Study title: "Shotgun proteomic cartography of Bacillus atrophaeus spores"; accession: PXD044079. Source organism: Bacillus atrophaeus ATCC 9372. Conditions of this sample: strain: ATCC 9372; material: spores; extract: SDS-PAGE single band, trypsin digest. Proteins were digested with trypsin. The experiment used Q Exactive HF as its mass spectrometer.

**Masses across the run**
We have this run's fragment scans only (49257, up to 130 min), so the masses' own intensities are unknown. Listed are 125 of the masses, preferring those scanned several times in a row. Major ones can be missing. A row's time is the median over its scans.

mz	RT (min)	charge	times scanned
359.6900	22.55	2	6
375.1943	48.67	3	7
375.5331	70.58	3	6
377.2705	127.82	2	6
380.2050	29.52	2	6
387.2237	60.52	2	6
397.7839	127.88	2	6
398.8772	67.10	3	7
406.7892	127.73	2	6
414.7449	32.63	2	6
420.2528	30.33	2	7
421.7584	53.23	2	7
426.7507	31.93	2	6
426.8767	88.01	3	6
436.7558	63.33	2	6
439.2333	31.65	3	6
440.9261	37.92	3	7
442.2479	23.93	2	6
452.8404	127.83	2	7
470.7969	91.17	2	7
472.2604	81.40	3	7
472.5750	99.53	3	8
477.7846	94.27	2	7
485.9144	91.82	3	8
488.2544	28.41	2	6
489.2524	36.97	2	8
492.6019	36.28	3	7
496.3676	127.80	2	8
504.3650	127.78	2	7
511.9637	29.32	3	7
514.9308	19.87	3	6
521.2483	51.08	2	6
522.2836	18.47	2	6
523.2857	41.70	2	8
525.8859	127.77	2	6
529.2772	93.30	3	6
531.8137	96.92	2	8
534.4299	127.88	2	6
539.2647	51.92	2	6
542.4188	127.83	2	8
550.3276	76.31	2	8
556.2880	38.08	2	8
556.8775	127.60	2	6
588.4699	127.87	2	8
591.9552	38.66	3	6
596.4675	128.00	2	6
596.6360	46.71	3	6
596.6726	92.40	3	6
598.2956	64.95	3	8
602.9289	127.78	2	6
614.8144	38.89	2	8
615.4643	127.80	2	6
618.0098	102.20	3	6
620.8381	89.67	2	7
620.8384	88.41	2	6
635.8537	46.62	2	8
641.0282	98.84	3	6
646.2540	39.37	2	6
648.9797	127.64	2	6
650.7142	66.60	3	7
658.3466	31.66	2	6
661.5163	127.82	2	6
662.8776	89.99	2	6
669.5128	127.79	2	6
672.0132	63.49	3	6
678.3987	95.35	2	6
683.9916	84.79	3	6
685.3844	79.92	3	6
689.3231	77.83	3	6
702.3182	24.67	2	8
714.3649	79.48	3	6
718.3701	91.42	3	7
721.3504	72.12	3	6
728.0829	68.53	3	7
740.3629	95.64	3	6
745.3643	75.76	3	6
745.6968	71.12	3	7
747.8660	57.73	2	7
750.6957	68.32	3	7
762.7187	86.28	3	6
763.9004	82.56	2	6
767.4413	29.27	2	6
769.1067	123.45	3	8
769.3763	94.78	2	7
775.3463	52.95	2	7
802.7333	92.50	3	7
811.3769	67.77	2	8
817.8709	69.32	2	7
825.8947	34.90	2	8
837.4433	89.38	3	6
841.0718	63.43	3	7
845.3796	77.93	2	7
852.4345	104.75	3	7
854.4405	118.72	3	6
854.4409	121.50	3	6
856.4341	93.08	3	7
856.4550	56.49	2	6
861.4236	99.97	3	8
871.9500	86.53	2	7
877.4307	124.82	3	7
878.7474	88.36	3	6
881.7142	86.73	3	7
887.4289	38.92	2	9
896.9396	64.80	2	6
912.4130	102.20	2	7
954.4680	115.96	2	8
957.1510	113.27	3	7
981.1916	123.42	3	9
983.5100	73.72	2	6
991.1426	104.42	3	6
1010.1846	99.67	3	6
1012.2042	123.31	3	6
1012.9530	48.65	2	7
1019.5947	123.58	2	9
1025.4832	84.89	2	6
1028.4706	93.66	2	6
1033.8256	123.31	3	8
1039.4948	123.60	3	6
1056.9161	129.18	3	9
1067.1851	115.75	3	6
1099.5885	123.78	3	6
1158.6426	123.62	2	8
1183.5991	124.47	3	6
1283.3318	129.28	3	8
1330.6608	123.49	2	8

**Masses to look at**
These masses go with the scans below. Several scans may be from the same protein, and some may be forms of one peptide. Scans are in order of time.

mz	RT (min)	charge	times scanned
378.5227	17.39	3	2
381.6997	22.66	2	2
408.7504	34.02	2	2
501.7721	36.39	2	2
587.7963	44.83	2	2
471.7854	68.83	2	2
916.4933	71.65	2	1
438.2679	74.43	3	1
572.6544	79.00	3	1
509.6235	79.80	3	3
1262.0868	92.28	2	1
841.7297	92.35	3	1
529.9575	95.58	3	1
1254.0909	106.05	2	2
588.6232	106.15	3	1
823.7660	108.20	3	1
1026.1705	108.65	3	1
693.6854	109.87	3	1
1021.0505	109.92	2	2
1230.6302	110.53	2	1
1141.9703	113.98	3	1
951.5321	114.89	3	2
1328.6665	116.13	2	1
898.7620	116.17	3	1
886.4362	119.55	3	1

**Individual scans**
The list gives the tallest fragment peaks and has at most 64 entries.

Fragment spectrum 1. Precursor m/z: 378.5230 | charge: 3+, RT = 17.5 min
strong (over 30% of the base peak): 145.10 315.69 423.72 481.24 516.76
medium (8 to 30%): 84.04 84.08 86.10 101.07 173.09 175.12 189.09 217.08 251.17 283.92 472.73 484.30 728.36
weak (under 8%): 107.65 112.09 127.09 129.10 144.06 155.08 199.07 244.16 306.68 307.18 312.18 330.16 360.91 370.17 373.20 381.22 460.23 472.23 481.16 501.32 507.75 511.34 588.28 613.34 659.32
Leading candidate: TADTDEGLRR
Posterior probability: 0.99
Source protein: acetyl-CoA C-acetyltransferase (BATR1942_10390, A0ABM5LYN8)
Matched peaks:
ion	m/z
y1	175.12
y4	501.32
y4^2+	251.17
y5^2+	315.69
y6^2+	373.20
y7^2+	423.72
y8^2+	481.24
y9^2+	516.76
b2	173.09
y4-17	484.30
y5-17	613.34
y5-18^2+	306.68
y6-17	728.36
y8-18^2+	472.23
y8-17^2+	472.73
y9-18^2+	507.75
b2-18	155.08
a2	145.10
internal-DT-28	189.09
internal-DT-18	199.07
internal-DT	217.08
immonium E-18	84.04
immonium L/I	86.10
immonium R-17	112.09

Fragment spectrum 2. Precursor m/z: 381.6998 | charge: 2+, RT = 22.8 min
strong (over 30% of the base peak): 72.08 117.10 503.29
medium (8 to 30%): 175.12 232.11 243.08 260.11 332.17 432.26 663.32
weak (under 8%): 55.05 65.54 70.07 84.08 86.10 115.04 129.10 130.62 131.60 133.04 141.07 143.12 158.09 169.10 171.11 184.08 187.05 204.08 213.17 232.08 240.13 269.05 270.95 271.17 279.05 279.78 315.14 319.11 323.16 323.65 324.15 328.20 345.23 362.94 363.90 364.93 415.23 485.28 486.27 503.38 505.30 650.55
Leading candidate: VC(cam)ASGLR
Posterior probability: 0.99
Source protein: acetyl-CoA C-acetyltransferase (BATR1942_10390, A0ABM5LYN8)
Matched peaks:
ion	m/z
y1	175.12
y3	345.23
y4	432.26
y5	503.29
y6	663.32
y6^2+	332.17
b2	260.11
y1-17	158.09
y2-17	271.17
y3-17	328.20
y4-17	415.23
y5-18	485.28
y5-17	486.27
y6-18^2+	323.16
y6-17^2+	323.65
a2	232.11
internal-GL-28	143.12
internal-GL	171.11
internal-C(cam)A-28	204.08
internal-C(cam)A	232.08
internal-C(cam)AS	319.11
immonium V	72.08
immonium L/I	86.10
immonium C(cam)	133.04

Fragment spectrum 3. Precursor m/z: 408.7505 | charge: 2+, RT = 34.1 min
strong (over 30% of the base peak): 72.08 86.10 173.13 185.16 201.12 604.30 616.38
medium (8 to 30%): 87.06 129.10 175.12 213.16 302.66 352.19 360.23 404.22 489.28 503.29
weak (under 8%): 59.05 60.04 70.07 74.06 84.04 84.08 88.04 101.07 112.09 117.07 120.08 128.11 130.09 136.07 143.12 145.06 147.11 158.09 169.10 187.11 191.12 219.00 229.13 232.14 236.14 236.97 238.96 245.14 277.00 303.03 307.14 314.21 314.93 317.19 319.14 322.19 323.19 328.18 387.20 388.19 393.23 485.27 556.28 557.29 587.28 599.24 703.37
Leading candidate: TVIVSAAR
Posterior probability: 0.99
Source protein: acetyl-CoA C-acetyltransferase (BATR1942_10390, A0ABM5LYN8)
Matched peaks:
ion	m/z
y1	175.12
y3	317.19
y4	404.22
y5	503.29
y6	616.38
b2	201.12
b3	314.21
y1-17	158.09
y2-17	229.13
y4-17	387.20
a1	74.06
a2	173.13
internal-VS-18	169.10
internal-VI-28	185.16
internal-VS	187.11
internal-VI	213.16
immonium S	60.04
immonium V	72.08
immonium L/I	86.10
immonium R-17	112.09

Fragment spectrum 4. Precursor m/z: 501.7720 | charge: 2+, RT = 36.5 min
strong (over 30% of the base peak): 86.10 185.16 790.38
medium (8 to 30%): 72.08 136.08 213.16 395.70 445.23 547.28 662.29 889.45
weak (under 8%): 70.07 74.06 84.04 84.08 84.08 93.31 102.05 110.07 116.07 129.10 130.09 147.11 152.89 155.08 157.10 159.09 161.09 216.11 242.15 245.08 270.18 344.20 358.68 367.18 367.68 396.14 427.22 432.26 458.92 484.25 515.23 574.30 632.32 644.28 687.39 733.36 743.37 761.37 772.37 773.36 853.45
Leading candidate: IVGWDREK
Posterior probability: 0.99
Source protein: acetyl-CoA C-acetyltransferase (BATR1942_10390, A0ABM5LYN8)
Matched peaks:
ion	m/z
y1	147.11
y3	432.26
y4	547.28
y5	733.36
y5^2+	367.18
y6	790.38
y6^2+	395.70
y7	889.45
y7^2+	445.23
b2	213.16
b3	270.18
y1-18	129.10
y1-17	130.09
y6-18	772.37
y6-17	773.36
a2	185.16
internal-VG	157.10
internal-GWDR	515.23
immonium V	72.08
immonium E-18	84.04
immonium K-17	84.08
immonium L/I	86.10
immonium E	102.05
immonium W	159.09

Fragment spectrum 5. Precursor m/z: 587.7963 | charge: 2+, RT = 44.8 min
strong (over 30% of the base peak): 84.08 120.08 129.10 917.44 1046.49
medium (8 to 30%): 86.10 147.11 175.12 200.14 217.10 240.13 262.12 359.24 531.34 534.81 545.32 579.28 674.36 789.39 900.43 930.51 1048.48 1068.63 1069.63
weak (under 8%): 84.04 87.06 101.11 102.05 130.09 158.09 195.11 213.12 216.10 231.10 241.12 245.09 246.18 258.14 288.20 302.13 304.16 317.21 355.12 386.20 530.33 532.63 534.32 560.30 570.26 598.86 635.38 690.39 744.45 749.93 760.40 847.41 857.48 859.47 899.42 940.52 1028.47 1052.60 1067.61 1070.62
Leading candidate: KEQDEWALR
Posterior probability: 0.99
Source protein: acetyl-CoA C-acetyltransferase (BATR1942_10390, A0ABM5LYN8)
Matched peaks:
ion	m/z
y1	175.12
y2	288.20
y3	359.24
y4	545.32
y5	674.36
y6	789.39
y7	917.44
y8	1046.49
b2	258.14
b3	386.20
y1-17	158.09
y7-18	899.42
y8-18	1028.47
b2-18	240.13
b2-17	241.12
a1	101.11
parent-17^2+	579.28
immonium E-18	84.04
immonium K-17	84.08
immonium L/I	86.10
immonium E	102.05

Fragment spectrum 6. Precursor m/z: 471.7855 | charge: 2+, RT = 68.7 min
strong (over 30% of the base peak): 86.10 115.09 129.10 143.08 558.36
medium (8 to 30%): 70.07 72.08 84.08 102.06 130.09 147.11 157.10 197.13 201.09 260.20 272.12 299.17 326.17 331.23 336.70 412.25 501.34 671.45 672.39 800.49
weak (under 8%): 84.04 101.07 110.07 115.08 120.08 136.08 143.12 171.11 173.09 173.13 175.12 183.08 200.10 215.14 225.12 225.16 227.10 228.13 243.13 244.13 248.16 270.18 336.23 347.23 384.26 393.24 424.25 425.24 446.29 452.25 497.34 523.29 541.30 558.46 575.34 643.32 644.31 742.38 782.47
Leading candidate: AAELGGIAIK
Posterior probability: 0.99
Source protein: acetyl-CoA C-acetyltransferase (BATR1942_10390, A0ABM5LYN8)
Matched peaks:
ion	m/z
y1	147.11
y2	260.20
y3	331.23
y5	501.34
y6	558.36
y7	671.45
y7^2+	336.23
y8	800.49
b2	143.08
b3	272.12
y1-18	129.10
y1-17	130.09
a2	115.09
a3	244.13
internal-LG-28	143.12
internal-LG	171.11
internal-AE-28	173.09
internal-AE-18	183.08
internal-AE	201.09
internal-EL-28	215.14
internal-EL-18	225.12
internal-LGG	228.13
internal-EL	243.13
internal-GGIA	299.17
immonium E-18	84.04
immonium K-17	84.08
immonium L/I	86.10
immonium E	102.06
Probably mixed in: GVLPEVVTK (2+, m/z 471.29): b2 157.10, y2 248.16, b3 270.18, y3 347.23, y4 446.29, y5 575.34

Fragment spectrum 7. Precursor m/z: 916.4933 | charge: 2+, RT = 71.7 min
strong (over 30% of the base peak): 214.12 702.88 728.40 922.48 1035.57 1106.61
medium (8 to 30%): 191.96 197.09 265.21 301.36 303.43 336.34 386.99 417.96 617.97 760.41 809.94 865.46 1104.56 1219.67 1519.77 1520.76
Leading candidate: VNVN(deam)GGAIALGHPIGASGAR
Posterior probability: 0.90
Source protein: acetyl-CoA C-acetyltransferase (BATR1942_10390, A0ABM5LYN8)
Matched peaks:
ion	m/z
y8	728.40
y9	865.46
y10	922.48
y11	1035.57
y12	1106.61
y13	1219.67
y16^2+	702.88
y17	1519.77
y17^2+	760.41
y18^2+	809.94
b2	214.12
b12	1104.56
b2-17	197.09
y17 M+1	1520.76

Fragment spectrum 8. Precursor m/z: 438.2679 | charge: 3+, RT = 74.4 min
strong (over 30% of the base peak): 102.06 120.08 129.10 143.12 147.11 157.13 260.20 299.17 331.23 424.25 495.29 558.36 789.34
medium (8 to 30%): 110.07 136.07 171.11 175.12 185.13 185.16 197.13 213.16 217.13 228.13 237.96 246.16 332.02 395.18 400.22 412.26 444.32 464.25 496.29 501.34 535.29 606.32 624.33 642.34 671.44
Against scan 6, this peptide measures about 370.23 Da heavier. Recurring here: scan 6's y1, y2, y3, y5, y6 and y7. Shifted by that mass: scan 6's b3 to 642.34 (b6 here).
Leading candidate: ELKAAELGGIAIK
Posterior probability: 0.99
Source protein: acetyl-CoA C-acetyltransferase (BATR1942_10390, A0ABM5LYN8)
Matched peaks:
ion	m/z
y1	147.11
y2	260.20
y3	331.23
y4	444.32
y5	501.34
y6	558.36
y7	671.44
b6	642.34
y1-18	129.10
b4-18	424.25
b5-18	495.29
b6-18	624.33
a1	102.06
internal-LG-28	143.12
internal-IA-28	157.13
internal-LG	171.11
internal-IA	185.13
internal-LGG	228.13
internal-GGIA	299.17
internal-KAAE	400.22

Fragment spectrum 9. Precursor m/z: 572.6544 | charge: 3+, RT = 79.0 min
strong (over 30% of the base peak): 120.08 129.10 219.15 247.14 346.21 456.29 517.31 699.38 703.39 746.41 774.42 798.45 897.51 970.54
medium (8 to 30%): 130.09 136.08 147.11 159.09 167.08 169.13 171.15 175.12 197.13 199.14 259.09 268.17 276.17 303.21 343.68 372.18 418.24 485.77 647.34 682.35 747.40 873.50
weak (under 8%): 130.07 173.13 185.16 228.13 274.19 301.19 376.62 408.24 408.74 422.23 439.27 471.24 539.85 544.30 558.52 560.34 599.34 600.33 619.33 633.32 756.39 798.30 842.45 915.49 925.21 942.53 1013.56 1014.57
Leading candidate: FKEEIVPVAWVDRK
Posterior probability: 0.99
Source protein: acetyl-CoA C-acetyltransferase (BATR1942_10390, A0ABM5LYN8)
Matched peaks:
ion	m/z
y1	147.11
y2	303.21
y3	418.24
y4	517.31
y5	703.39
y6	774.42
y7	873.50
y8	970.54
y8^2+	485.77
b2	276.17
b5	647.34
b6	746.41
b7^2+	422.23
b8	942.53
b9	1013.56
b10^2+	600.33
y1-18	129.10
y1-17	130.09
y5-17^2+	343.68
internal-PVA	268.17
internal-EEI	372.18
internal-EEIV	471.24
immonium F	120.08
immonium W	159.09
b9 M+1	1014.57

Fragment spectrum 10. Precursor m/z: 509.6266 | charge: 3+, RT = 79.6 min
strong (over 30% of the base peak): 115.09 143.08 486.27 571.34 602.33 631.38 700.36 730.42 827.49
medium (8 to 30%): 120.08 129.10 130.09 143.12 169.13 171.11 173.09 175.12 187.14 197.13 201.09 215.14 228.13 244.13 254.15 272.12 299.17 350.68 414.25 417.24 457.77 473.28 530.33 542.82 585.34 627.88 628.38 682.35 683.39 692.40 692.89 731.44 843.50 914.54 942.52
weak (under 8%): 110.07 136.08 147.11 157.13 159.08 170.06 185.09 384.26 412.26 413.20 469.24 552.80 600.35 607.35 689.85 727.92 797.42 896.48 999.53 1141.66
Leading candidate: AAELGGIAIKEALNR as its M+1 isotope
Posterior probability: 0.90
Source protein: acetyl-CoA C-acetyltransferase (BATR1942_10390, A0ABM5LYN8)
Matched peaks:
ion	m/z
y1	175.12
y4	473.28
y5	602.33
y6	730.42
y7	843.50
y8	914.54
y8^2+	457.77
y10^2+	542.82
y11	1141.66
y11^2+	571.34
y12^2+	627.88
y13^2+	692.40
y14^2+	727.92
b2	143.08
b3	272.12
a2	115.09
a3	244.13
internal-LGG	228.13
internal-ALN	299.17
y12^2+ M+1	628.38

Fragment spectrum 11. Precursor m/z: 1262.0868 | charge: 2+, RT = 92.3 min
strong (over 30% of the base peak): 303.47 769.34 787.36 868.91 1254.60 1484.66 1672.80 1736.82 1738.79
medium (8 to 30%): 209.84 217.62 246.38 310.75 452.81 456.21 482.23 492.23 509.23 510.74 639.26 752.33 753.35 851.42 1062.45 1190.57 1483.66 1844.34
Leading candidate: EGSVTAGNAPGVNDGAGAFVLM(ox)SEEK
Posterior probability: 0.60
Source protein: acetyl-CoA C-acetyltransferase (BATR1942_10390, A0ABM5LYN8), if the peptide is right
Matched peaks:
ion	m/z
y4	492.23
y5	639.26
y7	851.42
y12	1254.60
y14	1483.66
y17	1736.82
y17^2+	868.91
b9	787.36
b5-18	456.21
b9-18	769.34
y14 M+1	1484.66

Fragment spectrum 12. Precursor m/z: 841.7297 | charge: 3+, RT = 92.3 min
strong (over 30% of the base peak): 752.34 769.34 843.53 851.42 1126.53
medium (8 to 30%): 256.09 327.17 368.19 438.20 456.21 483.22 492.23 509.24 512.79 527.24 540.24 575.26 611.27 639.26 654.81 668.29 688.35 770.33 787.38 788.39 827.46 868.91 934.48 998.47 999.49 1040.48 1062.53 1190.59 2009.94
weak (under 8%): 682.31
Leading candidate: EGSVTAGNAPGVNDGAGAFVLM(ox)SEEK
Posterior probability: 0.90
Source protein: acetyl-CoA C-acetyltransferase (BATR1942_10390, A0ABM5LYN8)
Matched peaks:
ion	m/z
y4	492.23
y5	639.26
y6	752.34
y7	851.42
y8	998.47
y10	1126.53
y17^2+	868.91
b12	1040.48
y5-64	575.26
y6-64	688.35
y8-64	934.48
b3-18	256.09
b5-18	456.21
b6-18	527.24
b9-18	769.34
b9-17	770.33
internal-PGVN	368.19
internal-PGVND	483.22
internal-PGVNDG	540.24

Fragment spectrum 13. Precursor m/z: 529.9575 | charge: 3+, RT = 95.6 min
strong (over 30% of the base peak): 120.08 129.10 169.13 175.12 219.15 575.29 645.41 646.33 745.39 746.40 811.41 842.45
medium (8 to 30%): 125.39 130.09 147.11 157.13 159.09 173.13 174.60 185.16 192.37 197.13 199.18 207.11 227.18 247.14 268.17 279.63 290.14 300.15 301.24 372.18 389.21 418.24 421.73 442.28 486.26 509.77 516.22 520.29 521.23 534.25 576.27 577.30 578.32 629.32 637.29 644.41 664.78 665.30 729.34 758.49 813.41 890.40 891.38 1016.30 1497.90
Compared with scan 9, this peptide measures about 128.09 Da lighter. Shared peaks include scan 9's b6. Moved by the same mass: that scan's y2 to 175.12 (y1 here), y3 to 290.14 (y2 here), y4 to 389.21 (y3 here), y5 to 575.29 (y4 here), y6 to 646.33 (y5 here).
Leading candidate: FKEEIVPVAWVDR
Posterior probability: 0.99
Source protein: acetyl-CoA C-acetyltransferase (BATR1942_10390, A0ABM5LYN8)
Matched peaks:
ion	m/z
y1	175.12
y2	290.14
y3	389.21
y4	575.29
y5	646.33
y6	745.39
y7	842.45
y7^2+	421.73
b4	534.25
b6	746.40
y4-17^2+	279.63
b5-18	629.32
internal-PVA	268.17
immonium F	120.08
immonium W	159.09

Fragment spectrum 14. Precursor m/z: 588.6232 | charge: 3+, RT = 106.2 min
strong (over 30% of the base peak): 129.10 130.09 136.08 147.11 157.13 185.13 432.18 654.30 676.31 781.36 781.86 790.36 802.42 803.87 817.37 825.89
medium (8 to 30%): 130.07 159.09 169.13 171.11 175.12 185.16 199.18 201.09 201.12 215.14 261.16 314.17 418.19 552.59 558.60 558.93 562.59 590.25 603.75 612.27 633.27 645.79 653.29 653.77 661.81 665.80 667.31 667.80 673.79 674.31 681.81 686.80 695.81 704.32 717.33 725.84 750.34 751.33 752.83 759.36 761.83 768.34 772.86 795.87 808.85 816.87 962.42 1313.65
Leading candidate: LAEVPWEVPTETINK, carrying a calcium ion in place of two protons (+37.947 Da) at an undetermined site
Posterior probability: 0.90
Source protein: acetyl-CoA C-acetyltransferase (BATR1942_10390, A0ABM5LYN8)
Matched peaks:
ion	m/z
y1	147.11
y2	261.16
y7	802.42
y11^2+	676.31
y12^2+	725.84
y13^2+	790.36
y14^2+	825.89
b2	185.13
b3	314.17
b8	962.42
y1-18	129.10
y1-17	130.09
y11-18^2+	667.31
y11-17^2+	667.80
y12-17^2+	717.33
y13-18^2+	781.36
y13-17^2+	781.86
y14-18^2+	816.87
y14-17^2+	817.37
a2	157.13
internal-AE	201.09
internal-TI	215.14
immonium W	159.09

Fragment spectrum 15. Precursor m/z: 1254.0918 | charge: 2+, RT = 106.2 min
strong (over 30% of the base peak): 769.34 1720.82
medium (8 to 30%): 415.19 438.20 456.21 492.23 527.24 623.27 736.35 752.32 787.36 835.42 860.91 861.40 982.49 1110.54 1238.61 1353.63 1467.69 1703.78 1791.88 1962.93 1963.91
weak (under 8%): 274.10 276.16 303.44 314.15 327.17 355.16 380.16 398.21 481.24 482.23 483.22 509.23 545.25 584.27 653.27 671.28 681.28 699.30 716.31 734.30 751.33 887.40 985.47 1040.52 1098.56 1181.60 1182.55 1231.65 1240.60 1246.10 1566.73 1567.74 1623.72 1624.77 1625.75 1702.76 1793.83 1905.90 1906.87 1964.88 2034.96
Relative to scan 12, the neutral mass is about 16.00 Da lighter. Shared peaks include that scan's y4. Shifted by that mass: that scan's y5 to 623.27, y6 to 736.35, y7 to 835.42, y8 to 982.49, y10 to 1110.54.
Leading candidate: EGSVTAGNAPGVNDGAGAFVLMSEEK
Posterior probability: 0.99
Source protein: acetyl-CoA C-acetyltransferase (BATR1942_10390, A0ABM5LYN8)
Matched peaks:
ion	m/z
y2	276.16
y4	492.23
y5	623.27
y6	736.35
y7	835.42
y8	982.49
y10	1110.54
y11	1181.60
y12	1238.61
y13	1353.63
y14	1467.69
y15	1566.73
y17	1720.82
y17^2+	860.91
y18	1791.88
y19	1905.90
y20	1962.93
b3	274.10
b8	716.31
b9	787.36
b12	1040.52
y17-17	1703.78
b4-18	355.16
b5-18	456.21
b6-18	527.24
b7-18	584.27
b8-17	699.30
b9-18	769.34
internal-AGNA	314.15
internal-PGVND	483.22
y15 M+1	1567.74

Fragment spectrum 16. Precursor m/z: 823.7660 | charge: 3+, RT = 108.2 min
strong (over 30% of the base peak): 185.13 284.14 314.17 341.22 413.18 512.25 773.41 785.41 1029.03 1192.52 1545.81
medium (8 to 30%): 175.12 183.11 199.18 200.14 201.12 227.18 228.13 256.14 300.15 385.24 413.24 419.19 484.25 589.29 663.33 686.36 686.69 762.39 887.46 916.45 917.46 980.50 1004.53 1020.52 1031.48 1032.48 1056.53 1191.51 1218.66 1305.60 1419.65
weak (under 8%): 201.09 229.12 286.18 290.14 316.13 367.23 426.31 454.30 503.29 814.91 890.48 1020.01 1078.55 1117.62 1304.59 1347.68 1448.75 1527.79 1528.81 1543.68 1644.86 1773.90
Against scan 2, the neutral mass is about 1706.89 Da heavier. Recurring here: that scan's y1, y5 and y6.
Leading candidate: LAEVPWEVPTETINKVC(cam)ASGLR
Posterior probability: 0.99
Source protein: acetyl-CoA C-acetyltransferase (BATR1942_10390, A0ABM5LYN8)
Matched peaks:
ion	m/z
y1	175.12
y5	503.29
y6	663.33
y7	762.39
y8	890.48
y9	1004.53
y10	1117.62
y11	1218.66
y13	1448.75
y14	1545.81
y14^2+	773.41
y15	1644.86
y16^2+	887.46
y17^2+	980.50
y18^2+	1029.03
y19^2+	1078.55
b2	185.13
b3	314.17
b4	413.24
y14-18	1527.79
y18-17^2+	1020.52
a3	286.18
a4	385.24
internal-IN-28	200.14
internal-AE	201.09
internal-EV-28	201.12
internal-IN	228.13
internal-EV	229.12
internal-PW-28	256.14
internal-PW	284.14
internal-AEV	300.15
internal-WE	316.13
internal-PWE	413.18
internal-EVPW	512.25
y14-18 M+1	1528.81

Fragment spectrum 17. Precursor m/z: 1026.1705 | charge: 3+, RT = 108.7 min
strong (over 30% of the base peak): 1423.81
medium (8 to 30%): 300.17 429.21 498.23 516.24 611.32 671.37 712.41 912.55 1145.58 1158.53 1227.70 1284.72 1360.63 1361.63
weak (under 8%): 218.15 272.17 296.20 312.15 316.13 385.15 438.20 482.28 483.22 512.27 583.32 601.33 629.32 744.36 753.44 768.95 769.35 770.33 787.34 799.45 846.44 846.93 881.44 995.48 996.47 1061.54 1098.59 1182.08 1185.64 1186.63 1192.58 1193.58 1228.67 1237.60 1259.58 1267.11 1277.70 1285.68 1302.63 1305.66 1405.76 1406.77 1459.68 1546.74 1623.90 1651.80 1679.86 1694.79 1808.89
Against scan 15, this peptide measures about 569.32 Da heavier. Moved by the same mass, divided by the ion's charge: that scan's y4 to 1061.54 (y10 here), y5 to 1192.58 (y11 here), y6 to 1305.66 (y12 here), y10 to 1679.86 (y16 here), y17^2+ to 1145.58 (y23^2+ here).
Leading candidate: EGSVTAGNAPGVNDGAGAFVLMSEEKAAELGK
Posterior probability: 0.60
Source protein: acetyl-CoA C-acetyltransferase (BATR1942_10390, A0ABM5LYN8), if the peptide is right
Matched peaks:
ion	m/z
y10	1061.54
y11	1192.58
y12	1305.66
y16	1679.86
y23^2+	1145.58
b9	787.34
b9-18	769.35
b9-17	770.33
y11 M+1	1193.58

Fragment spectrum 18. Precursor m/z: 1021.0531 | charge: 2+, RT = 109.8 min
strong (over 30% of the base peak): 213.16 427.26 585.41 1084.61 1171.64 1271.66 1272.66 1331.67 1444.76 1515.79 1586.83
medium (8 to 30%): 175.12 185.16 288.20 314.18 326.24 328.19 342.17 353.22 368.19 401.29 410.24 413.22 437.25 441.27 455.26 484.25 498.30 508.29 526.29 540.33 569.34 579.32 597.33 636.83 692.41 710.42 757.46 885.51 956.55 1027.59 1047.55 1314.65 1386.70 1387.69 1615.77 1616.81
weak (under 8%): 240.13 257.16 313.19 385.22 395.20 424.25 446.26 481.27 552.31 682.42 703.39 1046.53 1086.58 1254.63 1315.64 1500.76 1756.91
Leading candidate: GGGLGIAAIC(cam)SGAAQGDAILIR
Posterior probability: 0.90
Source protein: acetyl-CoA C-acetyltransferase (BATR1942_10390, A0ABM5LYN8)
Matched peaks:
ion	m/z
y1	175.12
y2	288.20
y3	401.29
y5	585.41
y7	757.46
y8	885.51
y9	956.55
y10	1027.59
y11	1084.61
y12	1171.64
y13	1331.67
y14	1444.76
y15	1515.79
y16	1586.83
b5	342.17
b6	455.26
b7	526.29
b8	597.33
b9	710.42
y6-18	682.42
y13-17	1314.65
b6-18	437.25
b7-18	508.29
b8-18	579.32
b9-18	692.41
a5	314.18
a6	427.26
a7	498.30
a8	569.34
internal-GIAA	313.19

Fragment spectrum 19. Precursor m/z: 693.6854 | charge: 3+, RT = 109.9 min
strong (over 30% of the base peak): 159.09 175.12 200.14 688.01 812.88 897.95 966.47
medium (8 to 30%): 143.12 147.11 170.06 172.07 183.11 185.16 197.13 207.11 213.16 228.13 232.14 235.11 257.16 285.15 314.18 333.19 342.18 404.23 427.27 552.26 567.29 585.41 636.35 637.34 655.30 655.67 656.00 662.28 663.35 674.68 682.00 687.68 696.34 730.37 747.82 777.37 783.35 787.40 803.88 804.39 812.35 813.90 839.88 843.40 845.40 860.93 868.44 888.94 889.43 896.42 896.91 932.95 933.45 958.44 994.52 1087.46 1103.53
Leading candidate: GGGLGIAAIC(cam)SGAAQGDAILIR with a potassium ion in place of a proton (+37.956 Da) (unlocalised)
Posterior probability: 0.40
Source protein: acetyl-CoA C-acetyltransferase (BATR1942_10390, A0ABM5LYN8), if the peptide is right
Matched peaks:
ion	m/z
y1	175.12
y5	585.41
y15^2+	777.37
y18^2+	897.95
y20^3+	655.67
y21^3+	674.68
b3	172.07
b4	285.15
b5	342.18
y16-18^2+	803.88
y16-17^2+	804.39
y17-17^2+	860.93
y18-18^2+	888.94
y18-17^2+	889.43
a4	257.16
a5	314.18
parent-18^3+	687.68
parent-17^3+	688.01
internal-GGL	228.13
y20^3+ M+1	656.00

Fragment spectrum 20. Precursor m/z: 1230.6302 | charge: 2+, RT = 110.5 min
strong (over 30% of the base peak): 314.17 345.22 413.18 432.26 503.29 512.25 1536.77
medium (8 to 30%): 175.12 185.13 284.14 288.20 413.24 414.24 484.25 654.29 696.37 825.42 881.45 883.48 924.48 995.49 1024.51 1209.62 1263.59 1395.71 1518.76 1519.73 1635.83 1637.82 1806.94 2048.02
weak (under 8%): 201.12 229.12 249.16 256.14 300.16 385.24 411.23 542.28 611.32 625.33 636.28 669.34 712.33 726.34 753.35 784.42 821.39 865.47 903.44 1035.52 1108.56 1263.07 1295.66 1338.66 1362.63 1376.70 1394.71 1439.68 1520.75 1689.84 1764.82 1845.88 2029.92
Compared with scan 16, the neutral mass is about 9.03 Da lighter. Recurring here: scan 16's b2, b3, b4, y1 and y5. Shifted by that mass: that scan's y6 to 654.29, y7 to 753.35, y8 to 881.45, y9 to 995.49, y11 to 1209.62.
Leading candidate: LAEVPWEVPTETINKVC(triox)ASGLR
Posterior probability: 0.90
Source protein: acetyl-CoA C-acetyltransferase (BATR1942_10390, A0ABM5LYN8)
Matched peaks:
ion	m/z
y1	175.12
y2	288.20
y3	345.22
y4	432.26
y5	503.29
y6	654.29
y7	753.35
y8	881.45
y9	995.49
y11	1209.62
y12	1338.66
y14	1536.77
y15	1635.83
y18	2048.02
y18^2+	1024.51
b2	185.13
b3	314.17
b4	413.24
b6	696.37
b7	825.42
b8	924.48
b16	1806.94
y4-18	414.24
y6-18	636.28
y14-18	1518.76
y14-17	1519.73
a4	385.24
internal-EV-28	201.12
internal-EV	229.12
internal-PW-28	256.14
internal-PW	284.14
internal-AEV	300.16
internal-PWE	413.18
internal-EVPW	512.25
internal-PTETI	542.28

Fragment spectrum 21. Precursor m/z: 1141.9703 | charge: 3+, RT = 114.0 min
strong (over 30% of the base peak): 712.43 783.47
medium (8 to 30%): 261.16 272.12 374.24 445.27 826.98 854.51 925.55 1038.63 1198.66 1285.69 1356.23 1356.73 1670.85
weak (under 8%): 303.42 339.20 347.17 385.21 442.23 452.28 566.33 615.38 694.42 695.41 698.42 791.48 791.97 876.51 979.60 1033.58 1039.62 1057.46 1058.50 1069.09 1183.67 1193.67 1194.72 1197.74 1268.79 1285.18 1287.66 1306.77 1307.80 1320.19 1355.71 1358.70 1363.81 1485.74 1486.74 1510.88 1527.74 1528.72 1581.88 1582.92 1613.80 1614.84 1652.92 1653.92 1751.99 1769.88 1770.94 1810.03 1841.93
Leading candidate: AAELGKKPLATILGFAAVGQEASC(cam)LAAAPGLAINK as its M+2 isotope
Posterior probability: 0.99
Source protein: acetyl-CoA C-acetyltransferase (BATR1942_10390, A0ABM5LYN8)
Matched peaks:
ion	m/z
y2	261.16
y3	374.24
y4	445.27
y6	615.38
y7	712.43
y8	783.47
y9	854.51
y10	925.55
y11	1038.63
y12	1198.66
y13	1285.69
y14	1356.73
y16	1613.80
y17	1670.85
b3	272.12
b4	385.21
b5	442.23
b7	698.42
b10	979.60
b14	1363.81
b15	1510.88
b16^2+	791.48
b17^2+	826.98
b18^2+	876.51
b21^2+	1033.58
b22^2+	1069.09
b28^2+	1355.71
y7-17	695.41
internal-APGL	339.20
internal-GFAA	347.17
internal-PGLAI	452.28
internal-PGLAIN	566.33

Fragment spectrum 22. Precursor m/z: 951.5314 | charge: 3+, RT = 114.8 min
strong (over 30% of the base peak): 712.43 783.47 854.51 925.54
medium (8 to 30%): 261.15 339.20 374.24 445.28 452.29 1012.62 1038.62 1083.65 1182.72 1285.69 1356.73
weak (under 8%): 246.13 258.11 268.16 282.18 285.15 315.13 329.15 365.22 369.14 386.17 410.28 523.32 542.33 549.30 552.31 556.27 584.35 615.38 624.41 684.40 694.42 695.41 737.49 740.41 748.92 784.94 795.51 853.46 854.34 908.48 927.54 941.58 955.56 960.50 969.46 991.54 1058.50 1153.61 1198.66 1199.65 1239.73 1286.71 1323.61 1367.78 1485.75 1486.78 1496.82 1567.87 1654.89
Leading candidate: KPLATILGFAAVGQEASC(cam)LAAAPGLAINK
Posterior probability: 0.99
Source protein: acetyl-CoA C-acetyltransferase (BATR1942_10390, A0ABM5LYN8)
Matched peaks:
ion	m/z
y2	261.15
y3	374.24
y4	445.28
y6	615.38
y7	712.43
y8	783.47
y9	854.51
y10	925.54
y11	1038.62
y12	1198.66
y13	1285.69
y14	1356.73
b4	410.28
b6	624.41
b7	737.49
b9	941.58
b10	1012.62
b11	1083.65
b11^2+	542.33
b12	1182.72
b13	1239.73
b14	1367.78
b14^2+	684.40
b15^2+	748.92
b16	1567.87
y7-17	695.41
b15-17^2+	740.41
b20-17^2+	991.54
internal-QE	258.11
internal-PGL	268.16
internal-PLA	282.18
internal-VGQ	285.15
internal-GQE	315.13
internal-QEA	329.15
internal-APGL	339.20
internal-GQEA	386.17
internal-PGLAI	452.29

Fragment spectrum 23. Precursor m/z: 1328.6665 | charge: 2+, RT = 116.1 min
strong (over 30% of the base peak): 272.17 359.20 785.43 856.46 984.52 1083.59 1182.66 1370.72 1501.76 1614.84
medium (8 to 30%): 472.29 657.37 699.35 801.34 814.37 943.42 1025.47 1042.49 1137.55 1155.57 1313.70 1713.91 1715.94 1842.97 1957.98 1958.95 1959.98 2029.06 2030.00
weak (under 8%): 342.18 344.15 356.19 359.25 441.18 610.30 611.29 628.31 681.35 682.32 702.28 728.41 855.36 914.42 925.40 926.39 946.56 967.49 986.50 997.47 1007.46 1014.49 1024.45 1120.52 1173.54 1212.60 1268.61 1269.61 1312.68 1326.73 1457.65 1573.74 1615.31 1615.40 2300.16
Leading candidate: AGINGSQADEVIMGMVVQAGAGQIPSR
Posterior probability: 0.99
Source protein: acetyl-CoA C-acetyltransferase (BATR1942_10390, A0ABM5LYN8)
Matched peaks:
ion	m/z
y3	359.20
y4	472.29
y6	657.37
y7	728.41
y8	785.43
y9	856.46
y10	984.52
y11	1083.59
y12	1182.66
y13	1313.70
y14	1370.72
y15	1501.76
y16	1614.84
y17	1713.91
y18	1842.97
y19	1957.98
b4	356.19
b8	699.35
b9	814.37
b10	943.42
b11	1042.49
b12	1155.57
b16	1573.74
y3-17	342.18
y10-17	967.49
b7-18	610.30
b7-17	611.29
b8-17	682.32
b10-18	925.40
b10-17	926.39
b12-18	1137.55
b15-17	1457.65
a11	1014.49
internal-DEV	344.15

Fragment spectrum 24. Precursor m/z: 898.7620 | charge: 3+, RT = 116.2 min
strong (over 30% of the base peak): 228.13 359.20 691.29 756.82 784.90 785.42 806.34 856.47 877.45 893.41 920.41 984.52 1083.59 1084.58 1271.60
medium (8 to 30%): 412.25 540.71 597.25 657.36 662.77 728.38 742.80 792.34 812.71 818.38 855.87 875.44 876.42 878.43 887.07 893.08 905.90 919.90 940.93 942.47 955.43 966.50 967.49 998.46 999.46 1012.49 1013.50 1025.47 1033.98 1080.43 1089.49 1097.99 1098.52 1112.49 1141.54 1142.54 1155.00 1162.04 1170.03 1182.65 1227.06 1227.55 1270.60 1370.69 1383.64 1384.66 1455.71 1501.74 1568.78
Against scan 23, this peptide measures about 37.95 Da heavier. Recurring here: that scan's y3, y6, y8, y9, y10, y11, y12 and y15. Shifted by that mass: that scan's b11 to 1080.43.
Leading candidate: AGINGSQADEVIMGMVVQAGAGQIPSR and a calcium ion in place of two protons (+37.947 Da), position not fixed by the fragments
Posterior probability: 0.90
Source protein: acetyl-CoA C-acetyltransferase (BATR1942_10390, A0ABM5LYN8)
Matched peaks:
ion	m/z
y3	359.20
y6	657.36
y8	785.42
y9	856.47
y10	984.52
y11	1083.59
y12	1182.65
y15	1501.74
y19^2+	998.46
y20^2+	1033.98
y22^2+	1141.54
y23^2+	1170.03
y24^2+	1227.06
y24^3+	818.38
b11	1080.43
y4-17^2+	228.13
y10-18	966.50
y10-17	967.49
y20-17^2+	1025.47
y21-17^2+	1089.49
parent-17^3+	893.08
parent-17^3+ M+1	893.41
y24^2+ M+1	1227.55

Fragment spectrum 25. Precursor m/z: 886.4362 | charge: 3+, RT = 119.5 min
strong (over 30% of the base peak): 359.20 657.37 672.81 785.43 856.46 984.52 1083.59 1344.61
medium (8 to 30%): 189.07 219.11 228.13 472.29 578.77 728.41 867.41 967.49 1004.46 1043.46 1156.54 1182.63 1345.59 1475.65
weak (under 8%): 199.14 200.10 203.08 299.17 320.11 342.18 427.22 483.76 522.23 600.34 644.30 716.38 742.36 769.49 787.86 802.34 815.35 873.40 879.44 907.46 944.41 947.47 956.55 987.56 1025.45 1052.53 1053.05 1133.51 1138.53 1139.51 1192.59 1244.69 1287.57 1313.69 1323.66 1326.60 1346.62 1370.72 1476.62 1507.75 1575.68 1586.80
Compared with scan 23, this peptide measures about 0.97 Da heavier. The peaks in common include scan 23's y6, y7, y8, y9, y10, y11, y13 and y14. Moved by the same mass: that scan's b9 to 815.35, b11 to 1043.46, b12 to 1156.54.
Leading candidate: AGIN(deam)GSQADEVIMGMVVQAGAGQIPSR
Posterior probability: 0.80
Could also be: AGINGSQ(deam)ADEVIMGMVVQAGAGQIPSR, probability 0.05
Localization is not certain.
Source protein: acetyl-CoA C-acetyltransferase (BATR1942_10390, A0ABM5LYN8)
Matched peaks under the best match:
ion	m/z
y3	359.20
y4	472.29
y5	600.34
y6	657.37
y7	728.41
y8	785.43
y9	856.46
y10	984.52
y11	1083.59
y13	1313.69
y14	1370.72
b9	815.35
b10	944.41
b11	1043.46
b12	1156.54
b13	1287.57
b14	1344.61
b15	1475.65
y3-17	342.18
y4-17^2+	228.13
y10-17	967.49
y10-18^2+	483.76
b11-18	1025.45
b12-18	1138.53
b12-17	1139.51
b14-18	1326.60
internal-MG	189.07
internal-VV	199.14
internal-QA	200.10
internal-VQA	299.17
internal-MGM	320.11

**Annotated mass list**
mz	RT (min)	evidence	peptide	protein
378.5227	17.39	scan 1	TADTDEGLRR	acetyl-CoA C-acetyltransferase (A0ABM5LYN8)
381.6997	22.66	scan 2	VC(cam)ASGLR	acetyl-CoA C-acetyltransferase (A0ABM5LYN8)
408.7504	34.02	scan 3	TVIVSAAR	acetyl-CoA C-acetyltransferase (A0ABM5LYN8)
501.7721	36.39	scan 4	IVGWDREK	acetyl-CoA C-acetyltransferase (A0ABM5LYN8)
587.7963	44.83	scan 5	KEQDEWALR	acetyl-CoA C-acetyltransferase (A0ABM5LYN8)
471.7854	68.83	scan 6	AAELGGIAIK	acetyl-CoA C-acetyltransferase (A0ABM5LYN8)
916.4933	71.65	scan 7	VNVN(deam)GGAIALGHPIGASGAR	acetyl-CoA C-acetyltransferase (A0ABM5LYN8)
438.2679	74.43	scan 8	ELKAAELGGIAIK	acetyl-CoA C-acetyltransferase (A0ABM5LYN8)
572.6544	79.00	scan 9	FKEEIVPVAWVDRK	acetyl-CoA C-acetyltransferase (A0ABM5LYN8)
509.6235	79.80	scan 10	AAELGGIAIKEALNR as its M+1 isotope	acetyl-CoA C-acetyltransferase (A0ABM5LYN8)
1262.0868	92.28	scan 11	EGSVTAGNAPGVNDGAGAFVLM(ox)SEEK (uncertain)	acetyl-CoA C-acetyltransferase (A0ABM5LYN8), if the peptide is right
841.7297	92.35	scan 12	EGSVTAGNAPGVNDGAGAFVLM(ox)SEEK	acetyl-CoA C-acetyltransferase (A0ABM5LYN8)
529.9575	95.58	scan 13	FKEEIVPVAWVDR	acetyl-CoA C-acetyltransferase (A0ABM5LYN8)
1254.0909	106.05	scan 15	EGSVTAGNAPGVNDGAGAFVLMSEEK	acetyl-CoA C-acetyltransferase (A0ABM5LYN8)
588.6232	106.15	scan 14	LAEVPWEVPTETINK plus a calcium ion in place of two protons (+37.947 Da), site not determined	acetyl-CoA C-acetyltransferase (A0ABM5LYN8)
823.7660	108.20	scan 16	LAEVPWEVPTETINKVC(cam)ASGLR	acetyl-CoA C-acetyltransferase (A0ABM5LYN8)
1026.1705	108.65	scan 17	EGSVTAGNAPGVNDGAGAFVLMSEEKAAELGK (uncertain)	acetyl-CoA C-acetyltransferase (A0ABM5LYN8), if the peptide is right
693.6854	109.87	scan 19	GGGLGIAAIC(cam)SGAAQGDAILIR with a potassium ion in place of a proton (+37.956 Da) (unlocalised) (only a guess)	acetyl-CoA C-acetyltransferase (A0ABM5LYN8), if the peptide is right
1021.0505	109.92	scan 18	GGGLGIAAIC(cam)SGAAQGDAILIR	acetyl-CoA C-acetyltransferase (A0ABM5LYN8)
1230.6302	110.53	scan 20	LAEVPWEVPTETINKVC(triox)ASGLR	acetyl-CoA C-acetyltransferase (A0ABM5LYN8)
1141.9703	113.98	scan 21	AAELGKKPLATILGFAAVGQEASC(cam)LAAAPGLAINK as its M+2 isotope	acetyl-CoA C-acetyltransferase (A0ABM5LYN8)
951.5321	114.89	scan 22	KPLATILGFAAVGQEASC(cam)LAAAPGLAINK	acetyl-CoA C-acetyltransferase (A0ABM5LYN8)
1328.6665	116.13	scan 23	AGINGSQADEVIMGMVVQAGAGQIPSR	acetyl-CoA C-acetyltransferase (A0ABM5LYN8)
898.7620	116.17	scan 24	AGINGSQADEVIMGMVVQAGAGQIPSR with a calcium ion in place of two protons (+37.947 Da) (unlocalised)	acetyl-CoA C-acetyltransferase (A0ABM5LYN8)
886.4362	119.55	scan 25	AGIN(deam)GSQADEVIMGMVVQAGAGQIPSR (site uncertain)	acetyl-CoA C-acetyltransferase (A0ABM5LYN8)

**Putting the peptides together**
- Scans 1, 2, 3, 4, 5, 6, 7, 8, 9, 10, 12, 13, 14, 15, 16, 18, 20, 21, 22, 23, 24 and 25: 18 peptides of acetyl-CoA C-acetyltransferase (BATR1942_10390, A0ABM5LYN8). These scans cover residues 4-11, 23-67, 72-93, 173-181, 195-208, 213-222, 239-299, 330-357 and 370-391 of its 393 residues. Scans 11, 17 and 19 may belong here too.